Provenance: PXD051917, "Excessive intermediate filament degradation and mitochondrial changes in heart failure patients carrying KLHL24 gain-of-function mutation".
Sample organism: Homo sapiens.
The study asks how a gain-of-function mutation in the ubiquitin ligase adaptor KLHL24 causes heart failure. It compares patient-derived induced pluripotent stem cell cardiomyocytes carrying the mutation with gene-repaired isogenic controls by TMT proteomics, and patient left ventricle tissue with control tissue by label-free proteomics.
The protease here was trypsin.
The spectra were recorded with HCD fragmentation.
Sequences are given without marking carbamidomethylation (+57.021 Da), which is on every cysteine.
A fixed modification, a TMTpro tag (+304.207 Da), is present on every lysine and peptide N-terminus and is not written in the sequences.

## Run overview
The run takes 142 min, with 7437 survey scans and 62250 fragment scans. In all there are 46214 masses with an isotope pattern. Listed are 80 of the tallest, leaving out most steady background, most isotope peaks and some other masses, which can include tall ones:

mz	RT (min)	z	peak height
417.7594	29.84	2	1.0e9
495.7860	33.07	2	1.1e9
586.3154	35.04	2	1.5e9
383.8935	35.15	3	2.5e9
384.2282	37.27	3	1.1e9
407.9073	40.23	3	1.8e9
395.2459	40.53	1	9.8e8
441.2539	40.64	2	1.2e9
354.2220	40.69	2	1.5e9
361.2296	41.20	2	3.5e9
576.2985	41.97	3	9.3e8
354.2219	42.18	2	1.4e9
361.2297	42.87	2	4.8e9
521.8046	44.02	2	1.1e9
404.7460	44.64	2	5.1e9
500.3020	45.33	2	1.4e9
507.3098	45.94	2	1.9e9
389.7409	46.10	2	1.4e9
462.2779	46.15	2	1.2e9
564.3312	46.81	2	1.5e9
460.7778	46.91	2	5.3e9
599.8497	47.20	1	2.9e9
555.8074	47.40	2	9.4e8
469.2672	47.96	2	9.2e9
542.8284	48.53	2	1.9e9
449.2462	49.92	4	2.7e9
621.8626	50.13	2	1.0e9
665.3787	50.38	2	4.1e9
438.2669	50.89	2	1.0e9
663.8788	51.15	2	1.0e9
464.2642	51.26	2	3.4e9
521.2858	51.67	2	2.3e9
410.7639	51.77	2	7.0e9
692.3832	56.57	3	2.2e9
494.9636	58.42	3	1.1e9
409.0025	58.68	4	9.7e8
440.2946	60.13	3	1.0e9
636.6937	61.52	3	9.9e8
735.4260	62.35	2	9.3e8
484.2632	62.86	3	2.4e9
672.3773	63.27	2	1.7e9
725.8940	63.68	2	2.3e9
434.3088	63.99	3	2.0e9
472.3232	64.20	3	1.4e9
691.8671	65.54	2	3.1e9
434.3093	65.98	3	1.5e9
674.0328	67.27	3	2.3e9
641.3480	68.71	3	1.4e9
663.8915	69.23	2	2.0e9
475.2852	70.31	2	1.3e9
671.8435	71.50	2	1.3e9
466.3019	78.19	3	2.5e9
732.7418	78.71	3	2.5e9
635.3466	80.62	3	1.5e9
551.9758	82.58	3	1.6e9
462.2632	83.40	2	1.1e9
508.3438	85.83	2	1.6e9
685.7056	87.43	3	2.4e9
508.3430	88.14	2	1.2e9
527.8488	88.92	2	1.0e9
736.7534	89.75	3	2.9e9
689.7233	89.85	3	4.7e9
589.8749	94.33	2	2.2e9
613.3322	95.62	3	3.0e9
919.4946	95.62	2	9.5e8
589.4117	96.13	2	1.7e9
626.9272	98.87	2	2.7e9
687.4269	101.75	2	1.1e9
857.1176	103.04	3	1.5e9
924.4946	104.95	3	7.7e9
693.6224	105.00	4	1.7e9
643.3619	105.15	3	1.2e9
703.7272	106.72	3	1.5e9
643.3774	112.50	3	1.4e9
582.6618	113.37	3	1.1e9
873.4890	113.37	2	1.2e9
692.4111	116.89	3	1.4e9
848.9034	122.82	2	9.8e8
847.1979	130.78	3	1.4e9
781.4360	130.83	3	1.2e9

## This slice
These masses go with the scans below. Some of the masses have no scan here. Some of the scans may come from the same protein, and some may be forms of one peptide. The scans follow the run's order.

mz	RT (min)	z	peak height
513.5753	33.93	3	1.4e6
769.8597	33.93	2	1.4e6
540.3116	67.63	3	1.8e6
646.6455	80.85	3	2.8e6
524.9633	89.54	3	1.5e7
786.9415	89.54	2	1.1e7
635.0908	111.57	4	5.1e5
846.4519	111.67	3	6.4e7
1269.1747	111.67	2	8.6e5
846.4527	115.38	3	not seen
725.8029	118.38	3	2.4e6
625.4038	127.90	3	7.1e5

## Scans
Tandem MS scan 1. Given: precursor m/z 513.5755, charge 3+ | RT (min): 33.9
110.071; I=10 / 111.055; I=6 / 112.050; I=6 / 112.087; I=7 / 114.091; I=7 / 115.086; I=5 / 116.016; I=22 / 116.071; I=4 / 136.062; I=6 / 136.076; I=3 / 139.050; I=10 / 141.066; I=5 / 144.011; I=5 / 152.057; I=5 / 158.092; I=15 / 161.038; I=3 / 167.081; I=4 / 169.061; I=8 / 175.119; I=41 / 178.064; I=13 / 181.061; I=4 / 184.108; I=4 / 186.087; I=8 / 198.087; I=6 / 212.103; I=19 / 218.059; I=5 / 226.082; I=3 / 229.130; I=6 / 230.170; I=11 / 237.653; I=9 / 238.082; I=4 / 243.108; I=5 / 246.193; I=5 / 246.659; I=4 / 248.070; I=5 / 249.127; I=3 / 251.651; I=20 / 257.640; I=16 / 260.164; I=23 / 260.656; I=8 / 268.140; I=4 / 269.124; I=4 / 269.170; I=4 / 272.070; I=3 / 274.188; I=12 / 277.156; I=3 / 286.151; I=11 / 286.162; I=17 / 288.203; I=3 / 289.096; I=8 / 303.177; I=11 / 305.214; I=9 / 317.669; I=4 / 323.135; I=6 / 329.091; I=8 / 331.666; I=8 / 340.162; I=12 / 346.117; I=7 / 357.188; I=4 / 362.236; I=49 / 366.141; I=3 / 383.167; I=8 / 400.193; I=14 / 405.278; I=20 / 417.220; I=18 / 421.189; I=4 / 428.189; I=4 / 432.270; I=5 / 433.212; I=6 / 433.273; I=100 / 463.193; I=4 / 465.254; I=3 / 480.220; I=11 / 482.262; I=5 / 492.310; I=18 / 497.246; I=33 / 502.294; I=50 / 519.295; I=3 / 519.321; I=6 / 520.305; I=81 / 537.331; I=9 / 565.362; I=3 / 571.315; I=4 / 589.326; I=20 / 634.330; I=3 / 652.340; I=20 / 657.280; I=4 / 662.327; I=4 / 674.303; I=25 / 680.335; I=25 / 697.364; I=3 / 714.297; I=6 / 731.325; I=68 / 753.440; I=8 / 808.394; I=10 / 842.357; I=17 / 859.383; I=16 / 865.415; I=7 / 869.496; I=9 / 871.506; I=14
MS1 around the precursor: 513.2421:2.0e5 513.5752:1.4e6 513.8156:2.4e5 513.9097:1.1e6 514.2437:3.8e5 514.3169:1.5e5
ID: GASCQGCPNQR
How sure: 99%
Marked peaks: y(1) 175.119 | y(2) 303.177 | y(3) 417.220 | y(4)(2+) 257.640 | y(5) 674.303 | y(6) 731.325 | y(7) 859.383 | b(1) 362.236 | b(2) 433.273 | b(3) 520.305 | b(4) 680.335 | b(5) 808.394 | b(6) 865.415 | y(1)-17 158.092 | y(2)-17 286.151 | y(3)-17 400.193 | y(4)-17 497.246 | y(4)-17(2+) 249.127 | y(5)-17 657.280 | y(6)-17 714.297 | y(7)-17 842.357 | b(3)-18 502.294 | b(4)-18 662.327 | a(2) 405.278 | a(3) 492.310 | a(4) 652.340 | int(PN-28) 184.108 | int(QG) 186.087 | int(PN) 212.103 | int(GC) 218.059 | int(NQ) 243.108 | int(SC) 248.070 | int(CQ) 289.096 | int(PNQ) 340.162 | int(CQG) 346.117 | imm(R-17) 112.087 | intact tag 305.214

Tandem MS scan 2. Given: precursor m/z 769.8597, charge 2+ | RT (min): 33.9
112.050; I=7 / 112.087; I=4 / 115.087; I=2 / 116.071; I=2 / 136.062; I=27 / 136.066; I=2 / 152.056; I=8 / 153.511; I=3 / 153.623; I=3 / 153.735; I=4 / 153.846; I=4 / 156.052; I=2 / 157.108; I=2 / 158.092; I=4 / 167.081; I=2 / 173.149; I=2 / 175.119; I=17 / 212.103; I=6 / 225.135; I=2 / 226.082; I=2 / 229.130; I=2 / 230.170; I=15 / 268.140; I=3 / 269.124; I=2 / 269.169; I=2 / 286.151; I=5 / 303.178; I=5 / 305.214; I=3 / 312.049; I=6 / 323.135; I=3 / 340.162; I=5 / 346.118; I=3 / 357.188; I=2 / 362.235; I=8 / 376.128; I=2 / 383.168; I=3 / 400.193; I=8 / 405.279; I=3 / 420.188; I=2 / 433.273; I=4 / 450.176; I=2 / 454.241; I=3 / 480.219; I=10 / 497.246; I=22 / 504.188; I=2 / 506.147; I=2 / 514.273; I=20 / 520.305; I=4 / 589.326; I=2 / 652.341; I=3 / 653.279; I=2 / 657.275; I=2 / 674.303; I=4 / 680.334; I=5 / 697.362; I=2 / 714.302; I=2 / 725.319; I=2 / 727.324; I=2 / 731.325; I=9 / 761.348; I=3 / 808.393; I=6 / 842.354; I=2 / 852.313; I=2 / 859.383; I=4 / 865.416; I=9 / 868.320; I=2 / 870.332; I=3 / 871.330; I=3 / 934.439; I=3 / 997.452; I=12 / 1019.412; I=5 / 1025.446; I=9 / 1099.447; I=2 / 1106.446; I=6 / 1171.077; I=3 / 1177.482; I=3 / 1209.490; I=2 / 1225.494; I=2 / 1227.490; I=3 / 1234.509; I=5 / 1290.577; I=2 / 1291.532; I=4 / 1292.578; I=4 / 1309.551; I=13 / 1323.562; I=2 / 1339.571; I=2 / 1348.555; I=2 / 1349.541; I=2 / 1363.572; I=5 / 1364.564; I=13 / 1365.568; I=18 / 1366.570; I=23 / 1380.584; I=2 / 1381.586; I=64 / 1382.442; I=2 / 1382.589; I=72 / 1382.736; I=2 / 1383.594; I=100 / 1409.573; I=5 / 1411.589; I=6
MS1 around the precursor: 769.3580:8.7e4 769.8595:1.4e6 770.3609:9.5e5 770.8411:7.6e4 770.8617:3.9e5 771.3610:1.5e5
The same neutral mass as scan 1, at another charge and at about the same time. Recurring here: scan 1's b(4), b(5), b(6), y(1), y(2), y(5), y(6) and y(7).
ID: GASCQGCPNQR
How sure: 99%
Marked peaks: y(1) 175.119 | y(2) 303.178 | y(4) 514.273 | y(5) 674.303 | y(6) 731.325 | y(7) 859.383 | y(8) 1019.412 | y(9) 1106.446 | y(10) 1177.482 | b(1) 362.235 | b(2) 433.273 | b(3) 520.305 | b(4) 680.334 | b(5) 808.393 | b(6) 865.416 | b(7) 1025.446 | y(1)-18 157.108 | y(1)-17 158.092 | y(2)-17 286.151 | y(3)-17 400.193 | y(4)-17 497.246 | y(5)-17 657.275 | y(6)-17 714.302 | y(7)-17 842.354 | a(2) 405.279 | a(4) 652.341 | a(7) 997.452 | p-17(2+) 761.348 | int(PNQ) 340.162 | int(CQG) 346.118 | int(SCQ) 376.128 | int(CQGC) 506.147 | imm(R-17) 112.087 | intact tag 305.214

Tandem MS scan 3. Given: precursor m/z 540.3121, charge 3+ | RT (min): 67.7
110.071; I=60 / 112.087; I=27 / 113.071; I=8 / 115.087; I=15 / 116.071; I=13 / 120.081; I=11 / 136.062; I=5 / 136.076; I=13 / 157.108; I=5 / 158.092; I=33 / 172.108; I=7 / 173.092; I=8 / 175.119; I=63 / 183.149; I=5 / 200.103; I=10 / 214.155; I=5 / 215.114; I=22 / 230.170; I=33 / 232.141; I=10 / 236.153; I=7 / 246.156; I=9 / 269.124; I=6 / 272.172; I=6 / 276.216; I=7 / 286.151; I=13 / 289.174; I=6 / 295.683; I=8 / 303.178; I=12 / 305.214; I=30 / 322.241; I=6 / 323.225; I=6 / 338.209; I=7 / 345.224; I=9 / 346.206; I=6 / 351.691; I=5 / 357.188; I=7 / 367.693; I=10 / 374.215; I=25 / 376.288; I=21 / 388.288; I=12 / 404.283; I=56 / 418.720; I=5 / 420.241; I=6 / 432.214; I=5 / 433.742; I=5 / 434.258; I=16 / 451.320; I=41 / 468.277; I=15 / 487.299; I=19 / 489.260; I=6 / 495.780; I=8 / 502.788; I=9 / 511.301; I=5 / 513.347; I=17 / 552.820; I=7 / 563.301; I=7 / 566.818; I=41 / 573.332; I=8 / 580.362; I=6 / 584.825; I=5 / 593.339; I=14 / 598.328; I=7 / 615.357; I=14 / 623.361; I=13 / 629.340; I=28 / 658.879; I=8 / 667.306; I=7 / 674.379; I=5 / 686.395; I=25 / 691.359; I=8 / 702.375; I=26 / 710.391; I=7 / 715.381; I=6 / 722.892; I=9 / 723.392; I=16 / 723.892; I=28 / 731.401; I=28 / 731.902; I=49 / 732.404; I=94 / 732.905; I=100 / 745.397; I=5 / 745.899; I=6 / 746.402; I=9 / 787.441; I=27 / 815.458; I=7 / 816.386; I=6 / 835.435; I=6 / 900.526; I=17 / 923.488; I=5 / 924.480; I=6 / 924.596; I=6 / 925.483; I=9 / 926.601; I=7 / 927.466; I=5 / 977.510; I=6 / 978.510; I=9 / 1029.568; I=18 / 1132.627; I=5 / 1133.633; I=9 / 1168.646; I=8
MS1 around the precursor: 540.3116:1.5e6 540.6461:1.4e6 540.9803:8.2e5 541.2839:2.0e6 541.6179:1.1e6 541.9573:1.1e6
ID: ERELTAQIAAGR
How sure: 99%
Marked peaks: y(1) 175.119 | y(2) 232.141 | y(3) 303.178 | y(4) 374.215 | y(5) 487.299 | y(6) 615.357 | y(7) 686.395 | y(8) 787.441 | y(9) 900.526 | y(10) 1029.568 | y(11)(2+) 593.339 | b(1) 434.258 | b(2)(2+) 295.683 | b(6)(2+) 502.788 | b(7) 1132.627 | b(7)(2+) 566.818 | b(8)(2+) 623.361 | b(9)(2+) 658.879 | y(1)-18 157.108 | y(1)-17 158.092 | y(2)-17 215.114 | y(3)-17 286.151 | y(4)-17 357.188 | y(6)-17 598.328 | y(11)-17 1168.646 | y(11)-17(2+) 584.825 | b(2)-17 573.332 | b(3)-17 702.375 | b(3)-17(2+) 351.691 | b(4)-17 815.458 | int(AAG) 200.103 | imm(R-17) 112.087 | intact tag 305.214

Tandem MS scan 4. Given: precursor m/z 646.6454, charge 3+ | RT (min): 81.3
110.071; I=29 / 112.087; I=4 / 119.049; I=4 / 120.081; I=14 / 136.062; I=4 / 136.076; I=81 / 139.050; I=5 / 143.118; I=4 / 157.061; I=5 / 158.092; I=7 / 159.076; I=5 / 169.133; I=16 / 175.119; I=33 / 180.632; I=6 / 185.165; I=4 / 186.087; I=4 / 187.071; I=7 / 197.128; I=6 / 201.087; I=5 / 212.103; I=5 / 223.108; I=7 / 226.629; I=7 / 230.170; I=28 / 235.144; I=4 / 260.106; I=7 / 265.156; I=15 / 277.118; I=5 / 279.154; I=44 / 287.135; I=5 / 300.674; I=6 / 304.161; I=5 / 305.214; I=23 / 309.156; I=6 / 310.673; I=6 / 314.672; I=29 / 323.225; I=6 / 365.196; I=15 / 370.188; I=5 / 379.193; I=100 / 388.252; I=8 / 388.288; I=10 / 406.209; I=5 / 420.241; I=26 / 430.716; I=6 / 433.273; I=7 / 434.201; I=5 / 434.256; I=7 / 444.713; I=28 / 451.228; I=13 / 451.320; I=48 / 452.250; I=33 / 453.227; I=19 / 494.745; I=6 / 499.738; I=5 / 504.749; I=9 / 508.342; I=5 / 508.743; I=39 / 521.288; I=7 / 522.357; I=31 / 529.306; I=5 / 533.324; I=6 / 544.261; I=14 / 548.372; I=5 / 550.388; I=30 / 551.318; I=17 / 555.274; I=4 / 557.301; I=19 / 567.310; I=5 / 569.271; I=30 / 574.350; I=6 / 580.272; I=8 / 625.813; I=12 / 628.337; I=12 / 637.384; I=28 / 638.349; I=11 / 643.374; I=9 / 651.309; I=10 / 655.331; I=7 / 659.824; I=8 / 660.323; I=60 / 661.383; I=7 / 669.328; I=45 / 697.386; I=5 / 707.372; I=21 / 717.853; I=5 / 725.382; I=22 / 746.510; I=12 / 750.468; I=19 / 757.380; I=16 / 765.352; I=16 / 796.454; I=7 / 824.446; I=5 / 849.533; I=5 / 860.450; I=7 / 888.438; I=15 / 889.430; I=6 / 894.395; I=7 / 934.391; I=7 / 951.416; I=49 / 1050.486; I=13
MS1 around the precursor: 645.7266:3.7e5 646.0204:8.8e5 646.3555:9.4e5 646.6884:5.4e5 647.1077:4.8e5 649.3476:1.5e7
ID: M[+15.9949]VSSYVGENAEFER
How sure: 99%
Marked peaks: y(1) 175.119 | y(2) 304.161 | y(3) 451.228 | y(4) 580.272 | y(5) 651.309 | y(6) 765.352 | y(7) 894.395 | y(8) 951.416 | y(9) 1050.486 | b(1) 452.250 | b(2) 551.318 | b(3) 638.349 | b(4) 725.382 | b(5) 888.438 | y(1)-17 158.092 | y(2)-17 287.135 | y(3)-17 434.201 | y(8)-17 934.391 | b(3)-64 574.350 | b(4)-64 661.383 | b(4)-18 707.372 | b(5)-64 824.446 | a(4) 697.386 | a(5) 860.450 | imm(R-17) 112.087 | imm(F) 120.081 | imm(Y) 136.076 | intact tag 305.214
Looks chimeric with: DHAEMQAVIDAK (3+), giving y(1) 451.320 | y(2) 522.357 | b(2) 557.301 | b(3) 628.337 | y(3) 637.384 | y(4) 750.468 | b(4) 757.380 | y(5) 849.533

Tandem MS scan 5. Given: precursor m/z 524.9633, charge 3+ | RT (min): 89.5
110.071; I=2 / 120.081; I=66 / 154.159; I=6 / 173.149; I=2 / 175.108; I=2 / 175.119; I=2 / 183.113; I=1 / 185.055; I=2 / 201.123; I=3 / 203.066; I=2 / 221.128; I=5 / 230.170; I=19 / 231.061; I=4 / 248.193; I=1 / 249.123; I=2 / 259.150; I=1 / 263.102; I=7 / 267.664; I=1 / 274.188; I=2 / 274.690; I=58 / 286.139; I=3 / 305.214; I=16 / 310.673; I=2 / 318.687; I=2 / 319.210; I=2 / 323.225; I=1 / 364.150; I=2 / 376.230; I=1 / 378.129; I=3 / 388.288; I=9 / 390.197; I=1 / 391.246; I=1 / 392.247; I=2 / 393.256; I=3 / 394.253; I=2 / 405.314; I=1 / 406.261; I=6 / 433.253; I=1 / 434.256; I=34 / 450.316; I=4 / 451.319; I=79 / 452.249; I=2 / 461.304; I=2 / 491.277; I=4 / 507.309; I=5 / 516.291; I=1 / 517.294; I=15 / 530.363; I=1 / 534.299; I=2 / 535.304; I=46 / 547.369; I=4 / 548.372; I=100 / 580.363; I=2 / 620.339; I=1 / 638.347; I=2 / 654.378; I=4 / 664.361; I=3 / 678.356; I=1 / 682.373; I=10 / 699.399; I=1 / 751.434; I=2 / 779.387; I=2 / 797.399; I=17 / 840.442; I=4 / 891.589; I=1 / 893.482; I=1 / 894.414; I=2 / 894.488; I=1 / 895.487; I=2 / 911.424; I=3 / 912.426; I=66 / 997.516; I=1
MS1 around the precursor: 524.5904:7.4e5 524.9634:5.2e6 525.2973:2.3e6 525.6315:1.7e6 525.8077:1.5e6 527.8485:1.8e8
ID: ETFDDLPK
How sure: 99%
Marked peaks: y(1) 451.319 | y(2) 548.372 | y(2)(2+) 274.690 | b(1) 434.256 | b(2) 535.304 | b(3) 682.373 | b(4) 797.399 | b(5) 912.426 | y(2)-18 530.363 | b(2)-18 517.294 | b(3)-18 664.361 | b(4)-18 779.387 | b(5)-18 894.414 | a(1) 406.261 | a(2) 507.309 | a(3) 654.378 | int(DD-28) 203.066 | int(TF-28) 221.128 | int(DD) 231.061 | int(TF) 249.123 | int(FD) 263.102 | int(TFD) 364.150 | int(FDD) 378.129 | imm(F) 120.081 | intact tag 305.214

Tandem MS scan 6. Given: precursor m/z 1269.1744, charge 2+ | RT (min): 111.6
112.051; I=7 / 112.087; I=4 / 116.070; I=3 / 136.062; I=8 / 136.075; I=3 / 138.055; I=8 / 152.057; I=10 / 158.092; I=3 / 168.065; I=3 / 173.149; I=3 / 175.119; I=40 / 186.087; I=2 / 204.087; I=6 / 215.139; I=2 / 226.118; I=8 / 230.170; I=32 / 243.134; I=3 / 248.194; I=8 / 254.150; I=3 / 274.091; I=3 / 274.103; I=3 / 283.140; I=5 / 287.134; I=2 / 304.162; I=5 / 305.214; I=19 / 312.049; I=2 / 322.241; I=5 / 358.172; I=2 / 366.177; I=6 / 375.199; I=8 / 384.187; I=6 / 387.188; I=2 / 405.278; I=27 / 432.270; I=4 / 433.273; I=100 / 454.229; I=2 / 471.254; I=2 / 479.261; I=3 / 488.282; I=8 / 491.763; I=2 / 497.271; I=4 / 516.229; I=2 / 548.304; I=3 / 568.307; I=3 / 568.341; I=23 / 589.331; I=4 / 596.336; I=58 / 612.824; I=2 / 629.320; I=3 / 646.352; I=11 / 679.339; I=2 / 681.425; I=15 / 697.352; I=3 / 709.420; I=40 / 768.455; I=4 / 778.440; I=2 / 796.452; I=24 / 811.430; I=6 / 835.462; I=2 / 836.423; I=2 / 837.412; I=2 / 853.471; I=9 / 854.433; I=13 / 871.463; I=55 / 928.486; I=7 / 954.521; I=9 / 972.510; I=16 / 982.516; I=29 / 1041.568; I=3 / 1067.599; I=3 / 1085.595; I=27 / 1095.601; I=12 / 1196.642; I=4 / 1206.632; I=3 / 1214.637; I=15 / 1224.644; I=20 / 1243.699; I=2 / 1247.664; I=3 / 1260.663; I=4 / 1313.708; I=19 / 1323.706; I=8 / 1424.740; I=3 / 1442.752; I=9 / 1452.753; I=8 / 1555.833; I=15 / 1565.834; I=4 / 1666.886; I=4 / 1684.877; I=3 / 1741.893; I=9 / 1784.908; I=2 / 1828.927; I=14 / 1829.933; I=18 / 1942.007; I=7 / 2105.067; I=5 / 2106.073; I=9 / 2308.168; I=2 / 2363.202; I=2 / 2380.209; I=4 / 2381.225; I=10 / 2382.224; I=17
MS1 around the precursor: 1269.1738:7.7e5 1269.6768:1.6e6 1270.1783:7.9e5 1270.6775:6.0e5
ID: QYLSGELEVELTPQGTLAER
How sure: 99%
Marked peaks: y(1) 175.119 | y(2) 304.162 | y(3) 375.199 | y(4) 488.282 | y(5) 589.331 | y(6) 646.352 | y(8) 871.463 | y(9) 972.510 | y(10) 1085.595 | y(11) 1214.637 | y(12) 1313.708 | y(13) 1442.752 | y(14) 1555.833 | y(15) 1684.877 | y(16) 1741.893 | y(17) 1828.927 | y(18) 1942.007 | y(19) 2105.067 | b(1) 433.273 | b(2) 596.336 | b(3) 709.420 | b(4) 796.452 | b(5) 853.471 | b(6) 982.516 | b(7) 1095.601 | b(8) 1224.644 | b(9) 1323.706 | b(10) 1452.753 | b(11) 1565.834 | b(12) 1666.886 | y(1)-17 158.092 | y(2)-17 287.134 | y(3)-17 358.172 | y(4)-17 471.254 | y(6)-17 629.320 | y(8)-17 854.433 | y(13)-18 1424.740 | b(4)-18 778.440 | b(5)-18 835.462 | b(8)-18 1206.632 | a(1) 405.278 | a(2) 568.341 | a(3) 681.425 | a(4) 768.455 | a(6) 954.521 | a(7) 1067.599 | a(8) 1196.642 | p-17(2+) 1260.663 | int(QG) 186.087 | int(LT) 215.139 | int(PQ) 226.118 | int(EL) 243.134 | int(SGE) 274.103 | int(PQG) 283.140 | int(TPQG) 384.187 | int(LSGE) 387.188 | int(PQGTL) 497.271 | int(PQGTLA) 568.307 | imm(R-17) 112.087 | imm(Y) 136.075 | intact tag 305.214 | y(17) M+1 1829.933 | y(19) M+1 2106.073

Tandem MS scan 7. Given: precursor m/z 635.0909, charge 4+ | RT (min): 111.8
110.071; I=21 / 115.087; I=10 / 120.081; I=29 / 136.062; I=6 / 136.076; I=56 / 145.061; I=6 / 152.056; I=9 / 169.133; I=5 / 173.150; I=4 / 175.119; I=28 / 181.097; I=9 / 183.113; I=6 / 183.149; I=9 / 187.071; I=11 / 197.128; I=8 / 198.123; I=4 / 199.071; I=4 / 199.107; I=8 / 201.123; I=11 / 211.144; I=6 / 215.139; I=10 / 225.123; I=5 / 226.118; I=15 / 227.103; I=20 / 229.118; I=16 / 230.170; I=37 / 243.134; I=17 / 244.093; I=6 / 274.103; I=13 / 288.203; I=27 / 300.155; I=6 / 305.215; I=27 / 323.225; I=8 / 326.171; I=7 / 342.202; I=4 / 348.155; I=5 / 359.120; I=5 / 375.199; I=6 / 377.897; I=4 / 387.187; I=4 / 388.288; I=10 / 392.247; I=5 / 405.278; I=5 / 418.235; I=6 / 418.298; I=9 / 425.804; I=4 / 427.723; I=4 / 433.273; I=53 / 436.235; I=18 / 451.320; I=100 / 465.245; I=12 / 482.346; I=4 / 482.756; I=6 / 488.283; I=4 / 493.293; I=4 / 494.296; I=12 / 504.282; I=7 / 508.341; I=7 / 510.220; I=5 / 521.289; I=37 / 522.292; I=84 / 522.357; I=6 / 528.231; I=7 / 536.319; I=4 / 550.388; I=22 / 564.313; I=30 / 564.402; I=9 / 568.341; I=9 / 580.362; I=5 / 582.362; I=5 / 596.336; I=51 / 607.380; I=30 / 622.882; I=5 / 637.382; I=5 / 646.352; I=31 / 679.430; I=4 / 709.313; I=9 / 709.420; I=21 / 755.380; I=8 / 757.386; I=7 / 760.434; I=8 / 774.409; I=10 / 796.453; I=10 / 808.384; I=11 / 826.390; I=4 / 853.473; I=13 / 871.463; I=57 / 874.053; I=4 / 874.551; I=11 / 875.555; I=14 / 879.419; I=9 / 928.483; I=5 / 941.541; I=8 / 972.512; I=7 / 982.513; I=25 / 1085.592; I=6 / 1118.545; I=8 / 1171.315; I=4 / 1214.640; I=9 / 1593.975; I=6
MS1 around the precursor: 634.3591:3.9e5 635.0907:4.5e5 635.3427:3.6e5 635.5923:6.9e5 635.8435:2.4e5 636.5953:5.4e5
The same neutral mass as scan 6, in a different charge state and at about the same time. Recurring here: scan 6's y(1), y(3), y(4), y(6), y(8), y(9), y(10) and y(11).
ID: QYLSGELEVELTPQGTLAER
How sure: 99%
Marked peaks: y(1) 175.119 | y(3) 375.199 | y(4) 488.283 | y(6) 646.352 | y(7) 774.409 | y(8) 871.463 | y(8)(2+) 436.235 | y(9) 972.512 | y(10) 1085.592 | y(11) 1214.640 | b(1) 433.273 | b(2) 596.336 | b(3) 709.420 | b(4) 796.453 | b(5) 853.473 | b(6) 982.513 | y(7)-17 757.386 | y(8)-17(2+) 427.723 | a(1) 405.278 | a(2) 568.341 | int(SGE) 274.103 | int(GEL) 300.155 | int(LEV) 342.202 | int(LSGE) 387.187 | imm(Y) 136.076 | intact tag 305.215

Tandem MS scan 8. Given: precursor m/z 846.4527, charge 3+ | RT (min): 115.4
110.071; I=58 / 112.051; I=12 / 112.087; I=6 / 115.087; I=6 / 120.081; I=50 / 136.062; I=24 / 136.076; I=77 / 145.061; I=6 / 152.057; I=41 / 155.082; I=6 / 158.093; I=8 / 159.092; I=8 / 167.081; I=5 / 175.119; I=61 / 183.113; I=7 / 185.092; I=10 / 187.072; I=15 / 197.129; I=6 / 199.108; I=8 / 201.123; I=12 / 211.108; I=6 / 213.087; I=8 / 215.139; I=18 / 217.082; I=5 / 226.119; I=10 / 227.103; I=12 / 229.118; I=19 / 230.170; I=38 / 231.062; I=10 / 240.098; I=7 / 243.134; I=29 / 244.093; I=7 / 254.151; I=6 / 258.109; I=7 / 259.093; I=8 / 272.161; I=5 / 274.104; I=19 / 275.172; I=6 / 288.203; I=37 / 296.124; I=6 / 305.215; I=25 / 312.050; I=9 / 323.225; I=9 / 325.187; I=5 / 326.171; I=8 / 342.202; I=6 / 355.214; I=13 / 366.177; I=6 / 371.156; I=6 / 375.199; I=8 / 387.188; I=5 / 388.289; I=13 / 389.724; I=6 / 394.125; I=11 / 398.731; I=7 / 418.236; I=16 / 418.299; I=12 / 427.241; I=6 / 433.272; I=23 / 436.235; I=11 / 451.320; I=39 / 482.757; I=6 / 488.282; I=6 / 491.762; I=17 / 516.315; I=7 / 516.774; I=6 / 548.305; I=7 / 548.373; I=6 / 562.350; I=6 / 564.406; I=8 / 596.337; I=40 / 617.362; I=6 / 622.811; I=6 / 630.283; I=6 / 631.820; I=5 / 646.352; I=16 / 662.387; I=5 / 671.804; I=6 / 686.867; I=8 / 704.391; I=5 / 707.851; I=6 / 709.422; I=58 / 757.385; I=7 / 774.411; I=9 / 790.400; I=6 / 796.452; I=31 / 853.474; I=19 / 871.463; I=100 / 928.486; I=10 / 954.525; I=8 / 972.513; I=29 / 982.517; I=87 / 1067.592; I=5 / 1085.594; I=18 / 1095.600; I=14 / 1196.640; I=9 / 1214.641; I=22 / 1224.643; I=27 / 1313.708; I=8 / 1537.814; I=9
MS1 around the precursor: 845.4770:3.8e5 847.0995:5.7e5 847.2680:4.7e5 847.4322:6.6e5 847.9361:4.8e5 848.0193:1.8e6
Same neutral mass as scan 7, at another charge, but 4 min later. Recurring here: scan 7's y(4), y(6), y(7), y(8), y(8)(2+), y(9), y(10) and y(11).
ID: QYLSGELEVELTPQGTLAER
How sure: 99%
Marked peaks: y(1) 175.119 | y(3) 375.199 | y(4) 488.282 | y(6) 646.352 | y(7) 774.411 | y(8) 871.463 | y(8)(2+) 436.235 | y(9) 972.513 | y(10) 1085.594 | y(11) 1214.641 | y(12) 1313.708 | b(1) 433.272 | b(2) 596.337 | b(3) 709.422 | b(4) 796.452 | b(5) 853.474 | b(6) 982.517 | b(7) 1095.600 | b(8) 1224.643 | y(1)-17 158.093 | y(7)-17 757.385 | y(10)-18 1067.592 | y(14)-18 1537.814 | a(6) 954.525 | int(SG) 145.061 | int(LS-18) 183.113 | int(GE) 187.072 | int(LT-18) 197.129 | int(TP) 199.108 | int(LS) 201.123 | int(EV-18) 211.108 | int(LT) 215.139 | int(PQ) 226.119 | int(EV) 229.118 | int(EL) 243.134 | int(GTL-18) 254.151 | int(GTL) 272.161 | int(SGE) 274.104 | int(LEV) 342.202 | int(LSGE) 387.188 | imm(R-17) 112.087 | imm(Y) 136.076 | intact tag 305.215

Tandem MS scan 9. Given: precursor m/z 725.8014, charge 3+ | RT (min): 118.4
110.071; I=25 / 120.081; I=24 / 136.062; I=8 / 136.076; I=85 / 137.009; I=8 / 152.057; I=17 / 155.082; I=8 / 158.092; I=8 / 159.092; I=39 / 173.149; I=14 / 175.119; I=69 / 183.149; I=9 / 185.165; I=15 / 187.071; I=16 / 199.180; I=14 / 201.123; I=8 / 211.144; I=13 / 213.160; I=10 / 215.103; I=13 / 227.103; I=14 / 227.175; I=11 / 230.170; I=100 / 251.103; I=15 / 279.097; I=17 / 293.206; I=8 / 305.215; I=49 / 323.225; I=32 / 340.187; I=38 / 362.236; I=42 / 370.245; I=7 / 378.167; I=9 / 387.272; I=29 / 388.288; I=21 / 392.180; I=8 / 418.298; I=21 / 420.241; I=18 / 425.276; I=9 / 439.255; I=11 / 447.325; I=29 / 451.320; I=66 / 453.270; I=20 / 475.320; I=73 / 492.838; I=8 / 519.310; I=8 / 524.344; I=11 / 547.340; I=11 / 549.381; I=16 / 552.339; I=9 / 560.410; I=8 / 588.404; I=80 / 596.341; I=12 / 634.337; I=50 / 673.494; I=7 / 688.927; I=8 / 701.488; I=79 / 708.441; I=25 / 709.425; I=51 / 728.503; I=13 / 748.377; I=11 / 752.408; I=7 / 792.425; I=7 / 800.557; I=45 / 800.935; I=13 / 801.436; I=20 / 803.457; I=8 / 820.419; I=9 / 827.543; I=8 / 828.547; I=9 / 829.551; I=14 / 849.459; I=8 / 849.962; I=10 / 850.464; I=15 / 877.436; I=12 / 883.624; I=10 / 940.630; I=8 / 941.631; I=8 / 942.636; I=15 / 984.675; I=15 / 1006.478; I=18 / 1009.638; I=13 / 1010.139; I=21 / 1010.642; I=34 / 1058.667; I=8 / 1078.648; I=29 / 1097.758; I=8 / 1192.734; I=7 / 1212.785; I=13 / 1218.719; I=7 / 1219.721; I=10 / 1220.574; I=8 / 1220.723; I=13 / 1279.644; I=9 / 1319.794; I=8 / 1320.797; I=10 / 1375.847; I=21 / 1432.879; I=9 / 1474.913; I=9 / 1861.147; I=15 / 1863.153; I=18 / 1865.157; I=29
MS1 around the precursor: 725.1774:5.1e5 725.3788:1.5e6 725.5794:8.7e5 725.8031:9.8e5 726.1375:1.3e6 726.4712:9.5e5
ID: GIILVYDITKK
How sure: 99%
Marked peaks: y(1) 451.320 | y(2) 883.624 | y(3) 984.675 | y(3)(2+) 492.838 | y(4) 1097.758 | y(4)(2+) 549.381 | y(5) 1212.785 | y(6) 1375.847 | y(7) 1474.913 | b(1) 362.236 | b(2) 475.320 | b(3) 588.404 | b(4) 701.488 | b(5) 800.557 | b(7) 1078.648 | a(2) 447.325 | a(3) 560.410 | a(4) 673.494 | int(VYD) 378.167 | int(YDI) 392.180 | imm(Y) 136.076 | intact tag 305.215

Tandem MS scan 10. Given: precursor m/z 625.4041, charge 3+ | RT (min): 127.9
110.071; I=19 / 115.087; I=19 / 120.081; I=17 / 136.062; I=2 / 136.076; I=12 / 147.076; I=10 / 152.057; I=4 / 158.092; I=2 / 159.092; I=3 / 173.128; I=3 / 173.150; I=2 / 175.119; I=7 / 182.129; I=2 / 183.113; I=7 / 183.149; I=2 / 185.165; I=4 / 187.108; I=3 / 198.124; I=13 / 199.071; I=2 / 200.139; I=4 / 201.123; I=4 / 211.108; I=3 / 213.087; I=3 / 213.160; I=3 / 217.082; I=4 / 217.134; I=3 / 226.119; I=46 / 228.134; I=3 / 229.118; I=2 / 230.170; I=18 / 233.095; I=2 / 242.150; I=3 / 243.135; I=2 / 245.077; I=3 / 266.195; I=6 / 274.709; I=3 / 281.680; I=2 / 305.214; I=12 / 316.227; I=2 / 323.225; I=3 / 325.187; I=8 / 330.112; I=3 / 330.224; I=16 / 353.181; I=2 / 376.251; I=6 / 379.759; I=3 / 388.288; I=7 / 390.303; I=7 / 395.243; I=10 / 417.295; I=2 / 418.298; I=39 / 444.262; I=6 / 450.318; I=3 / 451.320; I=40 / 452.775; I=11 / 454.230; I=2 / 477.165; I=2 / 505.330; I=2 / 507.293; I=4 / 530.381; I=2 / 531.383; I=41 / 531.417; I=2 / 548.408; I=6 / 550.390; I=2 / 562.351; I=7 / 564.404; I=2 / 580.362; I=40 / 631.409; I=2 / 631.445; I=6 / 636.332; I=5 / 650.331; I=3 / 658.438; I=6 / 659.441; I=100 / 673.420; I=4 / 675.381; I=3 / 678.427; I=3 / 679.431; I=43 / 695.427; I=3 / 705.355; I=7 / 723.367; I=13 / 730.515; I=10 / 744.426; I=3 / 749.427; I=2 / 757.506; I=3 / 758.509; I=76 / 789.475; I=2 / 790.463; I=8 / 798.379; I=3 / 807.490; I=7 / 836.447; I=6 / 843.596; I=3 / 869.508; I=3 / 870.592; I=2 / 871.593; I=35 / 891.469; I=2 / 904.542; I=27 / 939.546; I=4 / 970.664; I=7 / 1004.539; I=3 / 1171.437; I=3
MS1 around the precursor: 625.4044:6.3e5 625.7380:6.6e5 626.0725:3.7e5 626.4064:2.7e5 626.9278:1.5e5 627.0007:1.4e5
ID: LLQVLVPQVEK
How sure: 99%
Marked peaks: y(1) 451.320 | y(2) 580.362 | y(3) 679.431 | y(4) 807.490 | y(5) 904.542 | y(5)(2+) 452.775 | b(1) 418.298 | b(2) 531.383 | b(3) 659.441 | b(4) 758.509 | b(5) 871.593 | b(6) 970.664 | y(2)-18 562.351 | y(2)-18(2+) 281.680 | y(4)-18 789.475 | y(4)-17 790.463 | y(4)-18(2+) 395.243 | y(5)-17(2+) 444.262 | a(1) 390.303 | a(3) 631.445 | a(4) 730.515 | a(5) 843.596 | int(VL-28) 185.165 | int(PQ-28) 198.124 | int(QV-28) 200.139 | int(VE-28) 201.123 | int(VE-18) 211.108 | int(VL) 213.160 | int(PQ) 226.119 | int(QV) 228.134 | int(VE) 229.118 | int(LQ) 242.150 | int(VPQ) 325.187 | int(PQVE) 454.230 | intact tag 305.214

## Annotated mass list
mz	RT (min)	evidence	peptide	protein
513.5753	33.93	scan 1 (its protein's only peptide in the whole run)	GASCQGCPNQR	NUBP1 (rests on one peptide)
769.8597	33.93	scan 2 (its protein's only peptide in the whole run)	GASCQGCPNQR	NUBP1 (rests on one peptide)
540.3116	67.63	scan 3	ERELTAQIAAGR	ABCF3
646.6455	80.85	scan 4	M[+15.9949]VSSYVGENAEFER	OXCT1
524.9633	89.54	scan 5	ETFDDLPK	RAB12
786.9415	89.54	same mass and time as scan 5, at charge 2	ETFDDLPK	RAB12
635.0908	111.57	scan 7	QYLSGELEVELTPQGTLAER	OXCT1
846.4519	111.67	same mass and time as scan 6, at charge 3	QYLSGELEVELTPQGTLAER	OXCT1
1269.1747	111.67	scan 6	QYLSGELEVELTPQGTLAER	OXCT1
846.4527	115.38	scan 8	QYLSGELEVELTPQGTLAER	OXCT1
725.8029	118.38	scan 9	GIILVYDITKK	RAB12
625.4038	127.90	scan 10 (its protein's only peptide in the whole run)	LLQVLVPQVEK	HID1 (rests on one peptide)

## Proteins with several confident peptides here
- Scans 4, 6, 7 and 8: 2 peptides of Succinyl-CoA:3-ketoacid coenzyme A transferase 1, mitochondrial (OXCT1, P55809). These scans cover residues 111-144 of its 520 residues.
- Scans 5 and 9: 2 peptides of Ras-related protein Rab-12 (RAB12, Q6IQ22). These scans cover residues 117-135 of its 244 residues.